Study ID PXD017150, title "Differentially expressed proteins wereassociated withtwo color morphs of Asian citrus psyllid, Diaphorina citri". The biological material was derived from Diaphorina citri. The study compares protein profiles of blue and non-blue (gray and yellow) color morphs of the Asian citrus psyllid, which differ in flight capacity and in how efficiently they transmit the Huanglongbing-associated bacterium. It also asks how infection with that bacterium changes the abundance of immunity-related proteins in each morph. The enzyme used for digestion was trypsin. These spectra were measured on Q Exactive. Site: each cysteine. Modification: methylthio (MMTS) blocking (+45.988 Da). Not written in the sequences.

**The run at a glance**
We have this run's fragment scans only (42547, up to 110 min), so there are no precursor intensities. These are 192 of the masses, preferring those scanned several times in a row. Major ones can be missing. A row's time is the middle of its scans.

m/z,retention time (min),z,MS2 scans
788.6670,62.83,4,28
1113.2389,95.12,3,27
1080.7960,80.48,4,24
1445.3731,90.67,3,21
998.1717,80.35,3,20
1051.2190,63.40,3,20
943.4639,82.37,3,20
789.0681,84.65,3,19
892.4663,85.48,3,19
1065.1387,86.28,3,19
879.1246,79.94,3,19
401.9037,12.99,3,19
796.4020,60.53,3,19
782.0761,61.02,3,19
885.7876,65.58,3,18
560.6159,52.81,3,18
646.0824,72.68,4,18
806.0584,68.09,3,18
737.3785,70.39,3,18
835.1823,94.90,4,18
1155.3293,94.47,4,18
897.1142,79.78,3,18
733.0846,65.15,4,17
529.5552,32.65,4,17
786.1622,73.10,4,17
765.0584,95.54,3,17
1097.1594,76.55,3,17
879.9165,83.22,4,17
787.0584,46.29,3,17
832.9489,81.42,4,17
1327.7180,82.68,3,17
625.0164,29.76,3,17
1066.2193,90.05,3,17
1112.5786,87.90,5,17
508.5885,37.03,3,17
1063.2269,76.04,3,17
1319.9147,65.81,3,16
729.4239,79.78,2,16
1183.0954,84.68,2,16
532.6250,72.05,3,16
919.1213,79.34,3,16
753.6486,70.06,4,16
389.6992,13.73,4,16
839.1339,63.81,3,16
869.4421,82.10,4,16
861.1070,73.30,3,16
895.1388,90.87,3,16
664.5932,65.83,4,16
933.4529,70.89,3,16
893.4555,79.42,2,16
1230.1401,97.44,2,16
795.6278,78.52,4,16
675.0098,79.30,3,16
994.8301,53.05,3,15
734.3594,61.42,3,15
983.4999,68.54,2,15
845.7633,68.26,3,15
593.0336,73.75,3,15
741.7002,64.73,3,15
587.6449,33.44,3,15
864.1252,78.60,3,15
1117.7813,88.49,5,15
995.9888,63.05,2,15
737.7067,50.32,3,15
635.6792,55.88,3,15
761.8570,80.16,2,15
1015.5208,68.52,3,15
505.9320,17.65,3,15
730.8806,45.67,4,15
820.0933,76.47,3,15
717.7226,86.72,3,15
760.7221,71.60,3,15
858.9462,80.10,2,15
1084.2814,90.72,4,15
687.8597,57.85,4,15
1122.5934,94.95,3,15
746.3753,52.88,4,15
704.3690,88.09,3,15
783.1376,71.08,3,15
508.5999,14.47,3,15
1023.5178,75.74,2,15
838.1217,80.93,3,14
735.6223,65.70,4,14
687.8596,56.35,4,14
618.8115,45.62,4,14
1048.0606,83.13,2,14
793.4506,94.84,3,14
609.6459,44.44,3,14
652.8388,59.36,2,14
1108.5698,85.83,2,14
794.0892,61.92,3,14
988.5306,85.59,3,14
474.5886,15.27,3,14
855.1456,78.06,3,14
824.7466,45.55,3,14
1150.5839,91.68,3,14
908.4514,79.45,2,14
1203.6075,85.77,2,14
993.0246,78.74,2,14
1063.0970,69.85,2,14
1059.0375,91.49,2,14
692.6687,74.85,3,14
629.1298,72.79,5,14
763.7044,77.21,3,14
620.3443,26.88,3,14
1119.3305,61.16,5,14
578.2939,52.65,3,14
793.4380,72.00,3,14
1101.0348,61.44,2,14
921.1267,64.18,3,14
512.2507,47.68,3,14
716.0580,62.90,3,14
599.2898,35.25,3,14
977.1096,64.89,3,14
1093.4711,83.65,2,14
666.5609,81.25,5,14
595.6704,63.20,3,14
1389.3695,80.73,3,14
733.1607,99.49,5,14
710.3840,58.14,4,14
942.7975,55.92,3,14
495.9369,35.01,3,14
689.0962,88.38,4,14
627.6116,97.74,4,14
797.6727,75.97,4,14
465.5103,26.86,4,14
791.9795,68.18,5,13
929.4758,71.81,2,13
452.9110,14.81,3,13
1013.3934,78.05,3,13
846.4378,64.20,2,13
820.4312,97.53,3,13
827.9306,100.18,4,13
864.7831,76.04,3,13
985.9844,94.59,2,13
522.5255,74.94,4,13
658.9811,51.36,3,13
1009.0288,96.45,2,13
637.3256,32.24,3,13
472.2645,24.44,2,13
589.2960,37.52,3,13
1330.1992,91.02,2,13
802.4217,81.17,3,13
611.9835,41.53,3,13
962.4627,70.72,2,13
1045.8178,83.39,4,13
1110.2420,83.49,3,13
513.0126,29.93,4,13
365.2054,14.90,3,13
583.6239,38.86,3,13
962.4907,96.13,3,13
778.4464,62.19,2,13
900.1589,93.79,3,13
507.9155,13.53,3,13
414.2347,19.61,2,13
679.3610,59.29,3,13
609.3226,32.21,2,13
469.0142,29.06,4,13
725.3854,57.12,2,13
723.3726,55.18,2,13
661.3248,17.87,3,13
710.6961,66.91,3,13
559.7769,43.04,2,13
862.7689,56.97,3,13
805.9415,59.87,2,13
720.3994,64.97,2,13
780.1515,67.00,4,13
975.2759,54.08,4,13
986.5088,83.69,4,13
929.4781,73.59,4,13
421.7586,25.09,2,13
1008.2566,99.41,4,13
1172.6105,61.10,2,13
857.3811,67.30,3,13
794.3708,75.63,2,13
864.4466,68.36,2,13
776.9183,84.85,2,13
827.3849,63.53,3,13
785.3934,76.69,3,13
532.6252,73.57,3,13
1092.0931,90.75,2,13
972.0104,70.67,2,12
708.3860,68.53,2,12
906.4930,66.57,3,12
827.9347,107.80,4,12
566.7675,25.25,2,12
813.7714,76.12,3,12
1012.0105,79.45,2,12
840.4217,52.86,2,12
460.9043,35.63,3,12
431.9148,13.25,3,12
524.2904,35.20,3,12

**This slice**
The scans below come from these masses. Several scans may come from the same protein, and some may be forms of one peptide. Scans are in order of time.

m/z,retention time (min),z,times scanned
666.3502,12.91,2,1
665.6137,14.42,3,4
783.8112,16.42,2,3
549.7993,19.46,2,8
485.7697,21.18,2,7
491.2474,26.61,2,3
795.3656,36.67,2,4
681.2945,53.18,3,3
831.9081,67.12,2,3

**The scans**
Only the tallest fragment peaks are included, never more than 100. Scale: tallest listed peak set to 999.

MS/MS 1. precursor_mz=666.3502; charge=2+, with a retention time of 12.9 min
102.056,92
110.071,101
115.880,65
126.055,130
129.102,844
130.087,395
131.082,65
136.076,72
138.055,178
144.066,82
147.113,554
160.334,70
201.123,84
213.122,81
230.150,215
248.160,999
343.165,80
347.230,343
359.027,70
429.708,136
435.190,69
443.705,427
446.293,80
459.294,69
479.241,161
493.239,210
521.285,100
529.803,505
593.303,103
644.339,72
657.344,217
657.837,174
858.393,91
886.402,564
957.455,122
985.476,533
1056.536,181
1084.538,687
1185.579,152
Best candidate: TGDNRVNEVVTK - 90%
Fragment ions:
m/z 102.056: immonium E
m/z 129.102: y1-H2O
m/z 130.087: y1-NH3
m/z 131.082: a2
m/z 147.113: y1
m/z 201.123: internal-VT
m/z 230.150: y2-H2O
m/z 248.160: y2
m/z 347.230: y3
m/z 435.190: b8-NH3 2+
m/z 443.705: b8 2+
m/z 446.293: y4
m/z 493.239: b9 2+
m/z 521.285: y9-NH3 2+
m/z 529.803: y9 2+
m/z 593.303: b11 2+
m/z 657.344: precursor-H2O 2+
m/z 657.837: precursor-NH3 2+
m/z 886.402: b8
m/z 985.476: b9
m/z 1084.538: b10
m/z 1185.579: b11

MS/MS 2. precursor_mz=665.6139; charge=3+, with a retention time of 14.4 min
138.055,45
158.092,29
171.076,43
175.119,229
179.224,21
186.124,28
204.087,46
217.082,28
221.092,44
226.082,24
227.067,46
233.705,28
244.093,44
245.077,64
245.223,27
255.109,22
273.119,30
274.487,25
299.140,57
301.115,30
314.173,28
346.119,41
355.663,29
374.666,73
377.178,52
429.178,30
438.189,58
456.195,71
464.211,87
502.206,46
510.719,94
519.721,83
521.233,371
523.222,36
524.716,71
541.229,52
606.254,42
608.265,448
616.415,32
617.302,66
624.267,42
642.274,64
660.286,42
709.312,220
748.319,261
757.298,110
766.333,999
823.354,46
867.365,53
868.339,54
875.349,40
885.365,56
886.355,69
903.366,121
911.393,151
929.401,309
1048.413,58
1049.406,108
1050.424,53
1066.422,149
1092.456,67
Best candidate: QDGKETDEYYGTSGSSDR - 99%
Fragment ions:
m/z 158.092: y1-NH3
m/z 175.119: y1
m/z 186.124: internal-GK
m/z 217.082: internal-TD
m/z 221.092: internal-YG
m/z 226.082: b2-H2O
m/z 227.067: b2-NH3
m/z 244.093: b2
m/z 245.077: internal-DE
m/z 273.119: a3
m/z 301.115: b3
m/z 374.666: y8-H2O 2+
m/z 377.178: y3
m/z 456.195: y9-H2O 2+
m/z 464.211: y4
m/z 521.233: y5
m/z 524.716: b9-H2O 2+
m/z 541.229: b5-NH3
m/z 606.254: b10-H2O 2+
m/z 608.265: y6
m/z 642.274: b6-NH3
m/z 709.312: y7
m/z 748.319: y8-H2O
m/z 757.298: b7-NH3
m/z 766.333: y8
m/z 867.365: y16-H2O 2+
m/z 885.365: b8-H2O
m/z 903.366: b8
m/z 911.393: y9-H2O
m/z 929.401: y9
m/z 1048.413: b9-H2O
m/z 1049.406: b9-NH3
m/z 1092.456: y10

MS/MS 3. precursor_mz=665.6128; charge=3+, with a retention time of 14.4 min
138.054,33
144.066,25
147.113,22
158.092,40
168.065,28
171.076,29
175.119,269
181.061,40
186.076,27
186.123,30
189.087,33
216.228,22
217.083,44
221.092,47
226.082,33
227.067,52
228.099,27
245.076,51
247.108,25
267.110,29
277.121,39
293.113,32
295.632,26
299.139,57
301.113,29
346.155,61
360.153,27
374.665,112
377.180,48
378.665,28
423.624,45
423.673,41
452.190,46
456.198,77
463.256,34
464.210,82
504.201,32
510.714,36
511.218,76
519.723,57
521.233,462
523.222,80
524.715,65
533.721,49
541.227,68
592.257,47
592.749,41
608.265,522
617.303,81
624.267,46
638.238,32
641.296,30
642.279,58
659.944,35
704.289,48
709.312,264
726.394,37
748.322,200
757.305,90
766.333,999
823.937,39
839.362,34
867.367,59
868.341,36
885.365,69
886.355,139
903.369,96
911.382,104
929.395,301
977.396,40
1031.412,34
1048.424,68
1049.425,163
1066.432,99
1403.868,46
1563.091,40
Same precursor as scan 2 and at about the same time. The peaks in common include that scan's y1, y3, y4, y5, y6, y7, y8 and y9.
Best candidate: QDGKETDEYYGTSGSSDR - 99%
Fragment ions:
m/z 158.092: y1-NH3
m/z 171.076: internal-TS-H2O
m/z 175.119: y1
m/z 186.123: internal-GK
m/z 189.087: internal-TS
m/z 217.083: internal-TD
m/z 221.092: internal-YG
m/z 226.082: b2-H2O
m/z 227.067: b2-NH3
m/z 245.076: internal-DE
m/z 293.113: internal-EY
m/z 295.632: y6-H2O 2+
m/z 301.113: b3
m/z 346.155: y7-H2O 2+
m/z 360.153: y3-NH3
m/z 374.665: y8-H2O 2+
m/z 377.180: y3
m/z 378.665: b7-H2O 2+
m/z 452.190: b8 2+
m/z 456.198: y9-H2O 2+
m/z 464.210: y4
m/z 504.201: y5-NH3
m/z 521.233: y5
m/z 524.715: b9-H2O 2+
m/z 533.721: b9 2+
m/z 541.227: b5-NH3
m/z 608.265: y6
m/z 641.296: b6-H2O
m/z 642.279: b6-NH3
m/z 709.312: y7
m/z 748.322: y8-H2O
m/z 757.305: b7-NH3
m/z 766.333: y8
m/z 867.367: y16-H2O 2+
m/z 885.365: b8-H2O
m/z 903.369: b8
m/z 911.382: y9-H2O
m/z 929.395: y9
m/z 1048.424: b9-H2O
m/z 1066.432: b9

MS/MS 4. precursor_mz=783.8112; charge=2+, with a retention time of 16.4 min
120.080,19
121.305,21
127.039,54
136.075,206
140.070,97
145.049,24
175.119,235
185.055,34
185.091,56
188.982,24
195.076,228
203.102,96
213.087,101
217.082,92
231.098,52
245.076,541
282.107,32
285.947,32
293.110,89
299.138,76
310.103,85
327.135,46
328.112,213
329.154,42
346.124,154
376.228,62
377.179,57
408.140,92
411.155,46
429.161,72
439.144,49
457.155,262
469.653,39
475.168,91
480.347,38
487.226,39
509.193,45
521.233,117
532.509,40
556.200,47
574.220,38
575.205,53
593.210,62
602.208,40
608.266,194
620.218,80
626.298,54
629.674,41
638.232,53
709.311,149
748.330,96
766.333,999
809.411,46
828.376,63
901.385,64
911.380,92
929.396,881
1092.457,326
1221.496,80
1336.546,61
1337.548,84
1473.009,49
Against scan 3, this peptide measures about 428.21 Da lighter. The peaks in common include scan 3's y1, y3, y5, y6, y7, y8 and y9. Moved by the same mass: scan 3's b8 to 475.168 (b4 here), b9 to 638.232 (b5 here).
Best candidate: ETDEYYGTSGSSDR - 99%
Fragment ions:
m/z 136.075: immonium Y
m/z 175.119: y1
m/z 203.102: a2
m/z 213.087: b2-H2O
m/z 217.082: internal-TD
m/z 231.098: b2
m/z 245.076: internal-DE
m/z 299.138: internal-YY-CO
m/z 327.135: internal-YY
m/z 328.112: b3-H2O
m/z 346.124: b3
m/z 377.179: y3
m/z 408.140: internal-DEY
m/z 457.155: b4-H2O
m/z 475.168: b4
m/z 521.233: y5
m/z 608.266: y6
m/z 620.218: b5-H2O
m/z 638.232: b5
m/z 709.311: y7
m/z 748.330: y8-H2O
m/z 766.333: y8
m/z 911.380: y9-H2O
m/z 929.396: y9
m/z 1092.457: y10
m/z 1221.496: y11
m/z 1336.546: y12
m/z 1337.548: y12 13C

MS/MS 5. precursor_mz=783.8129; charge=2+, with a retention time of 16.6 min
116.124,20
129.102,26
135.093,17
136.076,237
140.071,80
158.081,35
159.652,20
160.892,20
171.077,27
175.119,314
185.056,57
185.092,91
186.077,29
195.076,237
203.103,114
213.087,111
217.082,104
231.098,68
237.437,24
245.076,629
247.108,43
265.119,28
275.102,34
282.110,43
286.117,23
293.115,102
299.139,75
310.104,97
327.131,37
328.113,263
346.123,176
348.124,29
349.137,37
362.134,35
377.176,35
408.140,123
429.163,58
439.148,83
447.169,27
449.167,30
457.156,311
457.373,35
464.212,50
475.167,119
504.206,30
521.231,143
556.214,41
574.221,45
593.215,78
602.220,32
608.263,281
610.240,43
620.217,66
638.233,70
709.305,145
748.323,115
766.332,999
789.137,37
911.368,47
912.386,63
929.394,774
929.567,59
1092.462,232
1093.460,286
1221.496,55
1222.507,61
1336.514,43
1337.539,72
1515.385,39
The same precursor as scan 4 and at about the same time. Recurring here: that scan's y3, y5, y6, y7, y8, y9, y10 and y11.
Best candidate: ETDEYYGTSGSSDR - 99%
Fragment ions:
m/z 136.076: immonium Y
m/z 175.119: y1
m/z 203.103: a2
m/z 213.087: b2-H2O
m/z 217.082: internal-TD
m/z 231.098: b2
m/z 245.076: internal-DE
m/z 265.119: internal-EY-CO
m/z 275.102: internal-EY-H2O
m/z 293.115: internal-EY
m/z 299.139: internal-YY-CO
m/z 327.131: internal-YY
m/z 328.113: b3-H2O
m/z 346.123: b3
m/z 377.176: y3
m/z 408.140: internal-DEY
m/z 447.169: a4
m/z 457.156: b4-H2O
m/z 464.212: y4
m/z 475.167: b4
m/z 504.206: y5-NH3
m/z 521.231: y5
m/z 608.263: y6
m/z 620.217: b5-H2O
m/z 638.233: b5
m/z 709.305: y7
m/z 748.323: y8-H2O
m/z 766.332: y8
m/z 911.368: y9-H2O
m/z 912.386: y9-NH3
m/z 929.394: y9
m/z 1092.462: y10
m/z 1093.460: y10 13C
m/z 1221.496: y11
m/z 1222.507: y11 13C
m/z 1336.514: y12

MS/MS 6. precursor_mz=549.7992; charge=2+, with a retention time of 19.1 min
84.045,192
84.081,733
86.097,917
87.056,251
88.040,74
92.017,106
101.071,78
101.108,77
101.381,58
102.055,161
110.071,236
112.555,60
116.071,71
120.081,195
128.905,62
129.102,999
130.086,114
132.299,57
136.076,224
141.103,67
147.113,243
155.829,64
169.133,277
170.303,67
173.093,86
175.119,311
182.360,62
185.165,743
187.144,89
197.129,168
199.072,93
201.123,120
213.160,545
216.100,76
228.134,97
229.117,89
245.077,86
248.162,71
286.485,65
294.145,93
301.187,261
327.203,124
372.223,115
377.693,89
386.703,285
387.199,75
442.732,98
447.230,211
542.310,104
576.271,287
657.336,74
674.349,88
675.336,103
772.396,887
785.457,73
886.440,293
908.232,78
Best candidate: VLNPVESQGR - 99%
Fragment ions:
m/z 84.045: immonium E-H2O
m/z 86.097: immonium L/I
m/z 87.056: immonium N
m/z 101.071: immonium Q
m/z 102.055: immonium E
m/z 169.133: internal-PV-CO
m/z 175.119: y1
m/z 185.165: a2
m/z 197.129: internal-PV
m/z 201.123: internal-VE-CO
m/z 213.160: b2
m/z 216.100: internal-SQ
m/z 228.134: internal-LN
m/z 229.117: internal-VE
m/z 327.203: b3
m/z 377.693: y7-H2O 2+
m/z 386.703: y7 2+
m/z 447.230: y4
m/z 576.271: y5
m/z 657.336: y6-H2O
m/z 675.336: y6
m/z 772.396: y7
m/z 886.440: y8

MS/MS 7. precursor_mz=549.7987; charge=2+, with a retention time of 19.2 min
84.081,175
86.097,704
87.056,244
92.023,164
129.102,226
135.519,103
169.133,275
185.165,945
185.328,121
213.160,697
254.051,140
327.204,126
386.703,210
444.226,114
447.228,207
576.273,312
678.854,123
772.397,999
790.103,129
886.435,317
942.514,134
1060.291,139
The same precursor as scan 6 and at about the same time. Shared peaks include scan 6's b2, b3, y4, y5, y7, y7 2+ and y8.
Best candidate: VLNPVESQGR - 90%
Fragment ions:
m/z 86.097: immonium L/I
m/z 87.056: immonium N
m/z 185.165: a2
m/z 213.160: b2
m/z 327.204: b3
m/z 386.703: y7 2+
m/z 447.228: y4
m/z 576.273: y5
m/z 772.397: y7
m/z 886.435: y8

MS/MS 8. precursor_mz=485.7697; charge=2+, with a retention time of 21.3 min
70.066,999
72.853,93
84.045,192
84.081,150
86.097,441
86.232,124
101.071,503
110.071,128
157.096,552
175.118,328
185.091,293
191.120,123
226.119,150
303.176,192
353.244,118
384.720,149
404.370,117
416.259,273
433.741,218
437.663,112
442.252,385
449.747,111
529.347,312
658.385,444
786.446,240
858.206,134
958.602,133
Best candidate: SPQEILQR - 99%
Fragment ions:
m/z 70.066: immonium P
m/z 84.045: immonium E-H2O
m/z 86.097: immonium L/I
m/z 101.071: immonium Q
m/z 157.096: a2
m/z 175.118: y1
m/z 185.091: b2
m/z 226.119: internal-PQ
m/z 303.176: y2
m/z 384.720: y6-H2O 2+
m/z 416.259: y3
m/z 433.741: y7-NH3 2+
m/z 442.252: y7 2+
m/z 529.347: y4
m/z 658.385: y5
m/z 786.446: y6

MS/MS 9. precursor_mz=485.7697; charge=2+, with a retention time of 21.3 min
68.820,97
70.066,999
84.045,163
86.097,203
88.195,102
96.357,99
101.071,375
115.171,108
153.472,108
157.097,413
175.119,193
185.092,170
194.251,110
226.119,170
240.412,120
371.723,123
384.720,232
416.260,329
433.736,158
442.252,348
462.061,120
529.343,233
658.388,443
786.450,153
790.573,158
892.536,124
Same precursor as scan 8 and at about the same time. The peaks in common include that scan's b2, y1, y3, y4, y5, y6 and y7 2+.
Best candidate: SPQEILQR - 99%
Fragment ions:
m/z 70.066: immonium P
m/z 84.045: immonium E-H2O
m/z 86.097: immonium L/I
m/z 101.071: immonium Q
m/z 157.097: a2
m/z 175.119: y1
m/z 185.092: b2
m/z 226.119: internal-PQ
m/z 384.720: y6-H2O 2+
m/z 416.260: y3
m/z 433.736: y7-NH3 2+
m/z 442.252: y7 2+
m/z 529.343: y4
m/z 658.388: y5
m/z 786.450: y6

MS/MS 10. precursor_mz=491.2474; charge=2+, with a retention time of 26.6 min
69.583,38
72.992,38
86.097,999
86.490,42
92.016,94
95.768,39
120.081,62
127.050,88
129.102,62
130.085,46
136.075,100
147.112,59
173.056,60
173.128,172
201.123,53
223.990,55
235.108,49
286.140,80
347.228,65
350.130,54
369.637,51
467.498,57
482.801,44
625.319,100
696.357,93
Best candidate: GDLAYDSIK - 99%
Fragment ions:
m/z 86.097: immonium L/I
m/z 129.102: y1-H2O
m/z 130.085: y1-NH3
m/z 136.075: immonium Y
m/z 147.112: y1
m/z 173.056: b2
m/z 173.128: internal-SI-CO
m/z 201.123: internal-SI
m/z 235.108: internal-AY
m/z 286.140: b3
m/z 347.228: y3
m/z 625.319: y5
m/z 696.357: y6

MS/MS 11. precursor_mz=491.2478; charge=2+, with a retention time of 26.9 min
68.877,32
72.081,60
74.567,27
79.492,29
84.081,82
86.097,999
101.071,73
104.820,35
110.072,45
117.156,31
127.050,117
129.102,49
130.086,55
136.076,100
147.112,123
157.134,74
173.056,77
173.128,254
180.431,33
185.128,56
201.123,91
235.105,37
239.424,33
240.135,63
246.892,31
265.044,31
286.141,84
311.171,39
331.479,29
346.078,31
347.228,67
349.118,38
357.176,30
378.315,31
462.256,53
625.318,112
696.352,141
The same precursor as scan 10 and at about the same time. The peaks in common include that scan's b2, b3, y1, y3, y5 and y6.
Best candidate: GDLAYDSIK - 99%
Fragment ions:
m/z 84.081: immonium K-NH3
m/z 86.097: immonium L/I
m/z 129.102: y1-H2O
m/z 130.086: y1-NH3
m/z 136.076: immonium Y
m/z 147.112: y1
m/z 157.134: internal-LA-CO
m/z 173.056: b2
m/z 173.128: internal-SI-CO
m/z 185.128: internal-LA
m/z 201.123: internal-SI
m/z 286.141: b3
m/z 347.228: y3
m/z 357.176: b4
m/z 462.256: y4
m/z 625.318: y5
m/z 696.352: y6

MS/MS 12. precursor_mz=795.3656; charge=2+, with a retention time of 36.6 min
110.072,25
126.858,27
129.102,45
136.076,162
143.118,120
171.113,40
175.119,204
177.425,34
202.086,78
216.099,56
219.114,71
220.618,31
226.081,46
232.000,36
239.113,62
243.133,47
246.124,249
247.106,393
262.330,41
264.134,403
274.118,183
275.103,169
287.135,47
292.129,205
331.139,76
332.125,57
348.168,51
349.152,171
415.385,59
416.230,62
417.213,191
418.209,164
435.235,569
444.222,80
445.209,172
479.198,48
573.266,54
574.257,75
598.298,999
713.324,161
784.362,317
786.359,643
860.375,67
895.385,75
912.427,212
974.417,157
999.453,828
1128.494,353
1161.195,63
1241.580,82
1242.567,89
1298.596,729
Best candidate: QYGLESQADYPYR - 99%
Fragment ions:
m/z 136.076: immonium Y
m/z 143.118: internal-GL-CO
m/z 171.113: internal-GL
m/z 175.119: y1
m/z 216.099: internal-SQ
m/z 243.133: internal-LE
m/z 264.134: a2
m/z 274.118: b2-H2O
m/z 275.103: b2-NH3
m/z 287.135: internal-SQA
m/z 292.129: b2
m/z 331.139: b3-H2O
m/z 332.125: b3-NH3
m/z 349.152: b3
m/z 418.209: y3-NH3
m/z 435.235: y3
m/z 444.222: b4-H2O
m/z 445.209: b4-NH3
m/z 573.266: b5-H2O
m/z 598.298: y4
m/z 713.324: y5
m/z 784.362: y6
m/z 786.359: precursor-H2O 2+
m/z 860.375: b8-NH3
m/z 912.427: y7
m/z 974.417: b9-H2O
m/z 999.453: y8
m/z 1128.494: y9
m/z 1241.580: y10
m/z 1298.596: y11

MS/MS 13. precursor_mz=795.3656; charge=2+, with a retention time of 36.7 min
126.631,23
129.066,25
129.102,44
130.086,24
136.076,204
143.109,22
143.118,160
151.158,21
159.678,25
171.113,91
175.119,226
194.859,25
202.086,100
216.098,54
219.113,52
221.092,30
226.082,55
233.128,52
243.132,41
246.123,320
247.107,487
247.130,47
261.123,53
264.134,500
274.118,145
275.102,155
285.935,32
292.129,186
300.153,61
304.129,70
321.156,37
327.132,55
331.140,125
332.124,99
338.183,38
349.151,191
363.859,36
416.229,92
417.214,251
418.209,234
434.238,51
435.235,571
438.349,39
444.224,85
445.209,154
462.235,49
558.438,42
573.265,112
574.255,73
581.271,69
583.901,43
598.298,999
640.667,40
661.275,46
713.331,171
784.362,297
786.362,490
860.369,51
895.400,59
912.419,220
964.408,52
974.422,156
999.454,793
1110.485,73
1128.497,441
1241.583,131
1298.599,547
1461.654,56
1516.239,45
The same precursor as scan 12 and at about the same time. Recurring here: scan 12's y4, y5, y6, y7, y8, y9, y10 and y11.
Best candidate: QYGLESQADYPYR - 99%
Fragment ions:
m/z 136.076: immonium Y
m/z 143.118: internal-GL-CO
m/z 171.113: internal-GL
m/z 175.119: y1
m/z 216.098: internal-SQ
m/z 221.092: internal-YG
m/z 233.128: internal-YP-CO
m/z 243.132: internal-LE
m/z 261.123: internal-YP
m/z 264.134: a2
m/z 274.118: b2-H2O
m/z 275.102: b2-NH3
m/z 292.129: b2
m/z 300.153: internal-GLE
m/z 321.156: a3
m/z 331.140: b3-H2O
m/z 332.124: b3-NH3
m/z 338.183: y2
m/z 349.151: b3
m/z 418.209: y3-NH3
m/z 434.238: a4
m/z 435.235: y3
m/z 444.224: b4-H2O
m/z 445.209: b4-NH3
m/z 462.235: b4
m/z 573.265: b5-H2O
m/z 574.255: b5-NH3
m/z 581.271: y4-NH3
m/z 598.298: y4
m/z 713.331: y5
m/z 784.362: y6
m/z 786.362: precursor-H2O 2+
m/z 895.400: y7-NH3
m/z 912.419: y7
m/z 974.422: b9-H2O
m/z 999.454: y8
m/z 1110.485: y9-H2O
m/z 1128.497: y9
m/z 1241.583: y10
m/z 1298.599: y11
m/z 1461.654: y12

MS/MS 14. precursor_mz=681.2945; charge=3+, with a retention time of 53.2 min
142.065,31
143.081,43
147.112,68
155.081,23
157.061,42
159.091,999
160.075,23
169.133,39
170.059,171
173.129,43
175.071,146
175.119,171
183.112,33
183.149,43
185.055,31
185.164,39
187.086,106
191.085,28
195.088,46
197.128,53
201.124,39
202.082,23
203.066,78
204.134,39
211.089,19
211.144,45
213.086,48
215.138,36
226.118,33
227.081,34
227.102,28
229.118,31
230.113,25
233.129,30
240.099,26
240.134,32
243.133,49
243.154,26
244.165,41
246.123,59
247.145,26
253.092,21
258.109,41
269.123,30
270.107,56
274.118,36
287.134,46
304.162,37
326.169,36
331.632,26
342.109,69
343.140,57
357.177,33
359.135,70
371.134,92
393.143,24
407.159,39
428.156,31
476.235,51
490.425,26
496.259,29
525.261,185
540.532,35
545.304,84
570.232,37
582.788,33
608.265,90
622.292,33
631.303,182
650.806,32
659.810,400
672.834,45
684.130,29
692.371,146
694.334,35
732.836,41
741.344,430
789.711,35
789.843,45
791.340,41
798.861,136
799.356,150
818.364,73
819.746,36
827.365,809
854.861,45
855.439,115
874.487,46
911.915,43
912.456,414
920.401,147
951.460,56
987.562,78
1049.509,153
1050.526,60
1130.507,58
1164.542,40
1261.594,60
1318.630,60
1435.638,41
Best candidate: DSWGDYGPDHGYFQIER - 99%
Fragment ions:
m/z 155.081: internal-GP
m/z 159.091: immonium W
m/z 175.071: a2
m/z 175.119: y1
m/z 185.055: b2-H2O
m/z 195.088: internal-HG
m/z 203.066: b2
m/z 213.086: internal-PD
m/z 215.138: internal-IE-CO
m/z 243.133: internal-IE
m/z 246.123: internal-SW-CO
m/z 253.092: internal-DH
m/z 270.107: internal-GPD
m/z 274.118: internal-SW
m/z 287.134: y2-NH3
m/z 304.162: y2
m/z 359.135: internal-WGD
m/z 371.134: b3-H2O
m/z 393.143: internal-GDYG
m/z 428.156: b4-H2O
m/z 525.261: y8 2+
m/z 545.304: y4
m/z 570.232: internal-PDHGY
m/z 622.292: y10-H2O 2+
m/z 631.303: y10 2+
m/z 650.806: y11-H2O 2+
m/z 659.810: y11 2+
m/z 692.371: y5
m/z 732.836: y12-NH3 2+
m/z 741.344: y12 2+
m/z 789.843: y13-H2O 2+
m/z 798.861: y13 2+
m/z 799.356: y13 2+ 13C
m/z 818.364: y14-H2O 2+
m/z 827.365: y14 2+
m/z 855.439: y6
m/z 912.456: y7
m/z 920.401: y15 2+
m/z 1049.509: y8
m/z 1164.542: y9
m/z 1261.594: y10
m/z 1318.630: y11

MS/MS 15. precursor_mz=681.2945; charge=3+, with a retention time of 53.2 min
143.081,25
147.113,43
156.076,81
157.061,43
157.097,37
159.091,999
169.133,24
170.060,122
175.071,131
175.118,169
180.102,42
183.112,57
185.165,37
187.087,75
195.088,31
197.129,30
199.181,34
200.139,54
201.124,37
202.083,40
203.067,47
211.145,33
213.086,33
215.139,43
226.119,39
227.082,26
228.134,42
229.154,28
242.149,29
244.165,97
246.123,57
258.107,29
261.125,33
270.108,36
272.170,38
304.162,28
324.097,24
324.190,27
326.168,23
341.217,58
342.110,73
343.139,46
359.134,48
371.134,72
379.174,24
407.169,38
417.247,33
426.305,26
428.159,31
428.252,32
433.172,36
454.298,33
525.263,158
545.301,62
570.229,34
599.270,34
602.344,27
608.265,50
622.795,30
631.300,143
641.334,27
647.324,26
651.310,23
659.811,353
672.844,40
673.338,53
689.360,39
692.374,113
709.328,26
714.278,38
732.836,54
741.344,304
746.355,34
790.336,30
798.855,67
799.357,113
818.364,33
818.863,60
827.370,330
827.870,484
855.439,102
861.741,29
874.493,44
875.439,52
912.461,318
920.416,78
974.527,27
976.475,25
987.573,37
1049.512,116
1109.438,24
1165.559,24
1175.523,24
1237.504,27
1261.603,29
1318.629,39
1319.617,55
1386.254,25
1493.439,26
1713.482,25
The same precursor as scan 14 and at about the same time. Recurring here: that scan's y10, y10 2+, y11, y11 2+, y12 2+, y13 2+, y14 2+ and y15 2+.
Best candidate: DSWGDYGPDHGYFQIER - 99%
Fragment ions:
m/z 159.091: immonium W
m/z 175.071: a2
m/z 175.118: y1
m/z 195.088: internal-HG
m/z 203.067: b2
m/z 213.086: internal-PD
m/z 242.149: internal-QI
m/z 270.108: internal-GPD
m/z 304.162: y2
m/z 359.134: internal-WGD
m/z 371.134: b3-H2O
m/z 407.169: internal-GPDH
m/z 417.247: y3
m/z 428.159: b4-H2O
m/z 433.172: internal-DYGP
m/z 525.263: y8 2+
m/z 545.301: y4
m/z 570.229: internal-PDHGY
m/z 622.795: y10-NH3 2+
m/z 631.300: y10 2+
m/z 651.310: y11-NH3 2+
m/z 659.811: y11 2+
m/z 692.374: y5
m/z 732.836: y12-NH3 2+
m/z 741.344: y12 2+
m/z 790.336: y13-NH3 2+
m/z 798.855: y13 2+
m/z 799.357: y13 2+ 13C
m/z 818.364: y14-H2O 2+
m/z 818.863: y14-NH3 2+
m/z 827.370: y14 2+
m/z 827.870: y14 2+ 13C
m/z 855.439: y6
m/z 912.461: y7
m/z 920.416: y15 2+
m/z 1049.512: y8
m/z 1261.603: y10
m/z 1318.629: y11

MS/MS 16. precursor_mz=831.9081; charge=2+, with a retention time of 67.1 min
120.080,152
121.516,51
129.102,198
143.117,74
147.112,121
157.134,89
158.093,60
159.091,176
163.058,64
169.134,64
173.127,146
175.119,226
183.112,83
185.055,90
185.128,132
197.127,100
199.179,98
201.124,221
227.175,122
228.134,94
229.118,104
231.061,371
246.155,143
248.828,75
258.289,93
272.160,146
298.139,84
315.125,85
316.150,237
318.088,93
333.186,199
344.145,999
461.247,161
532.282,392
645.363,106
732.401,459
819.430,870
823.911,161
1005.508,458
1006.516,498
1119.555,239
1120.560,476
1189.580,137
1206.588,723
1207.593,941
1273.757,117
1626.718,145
Best candidate: unidentified

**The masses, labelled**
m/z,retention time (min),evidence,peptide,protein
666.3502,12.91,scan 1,TGDNRVNEVVTK,Cathepsin L1-like (A0A1S3DF42)
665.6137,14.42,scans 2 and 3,QDGKETDEYYGTSGSSDR,Cathepsin L1-like (A0A1S3DF42)
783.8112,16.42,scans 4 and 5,ETDEYYGTSGSSDR,Cathepsin L1-like (A0A1S3DF42)
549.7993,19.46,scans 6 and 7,VLNPVESQGR,Cathepsin L1-like (A0A1S3DF42)
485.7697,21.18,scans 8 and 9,SPQEILQR,Cathepsin L1-like (A0A1S3DF42)
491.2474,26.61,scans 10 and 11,GDLAYDSIK,Cathepsin L1-like (A0A1S3DF42)
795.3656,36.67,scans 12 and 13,QYGLESQADYPYR,Cathepsin L1-like (A0A1S3DF42)
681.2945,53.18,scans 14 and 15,DSWGDYGPDHGYFQIER,a variant or close relative of Cathepsin L1-like (A0A1S3DF42)
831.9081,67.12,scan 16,unlabelled,-

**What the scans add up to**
- Scans 1, 2, 3, 4, 5, 6, 7, 8, 9, 10, 11, 12, 13, 14 and 15: 8 peptides of Cathepsin L1-like (LOC103517125, A0A1S3DF42) or of its close relatives.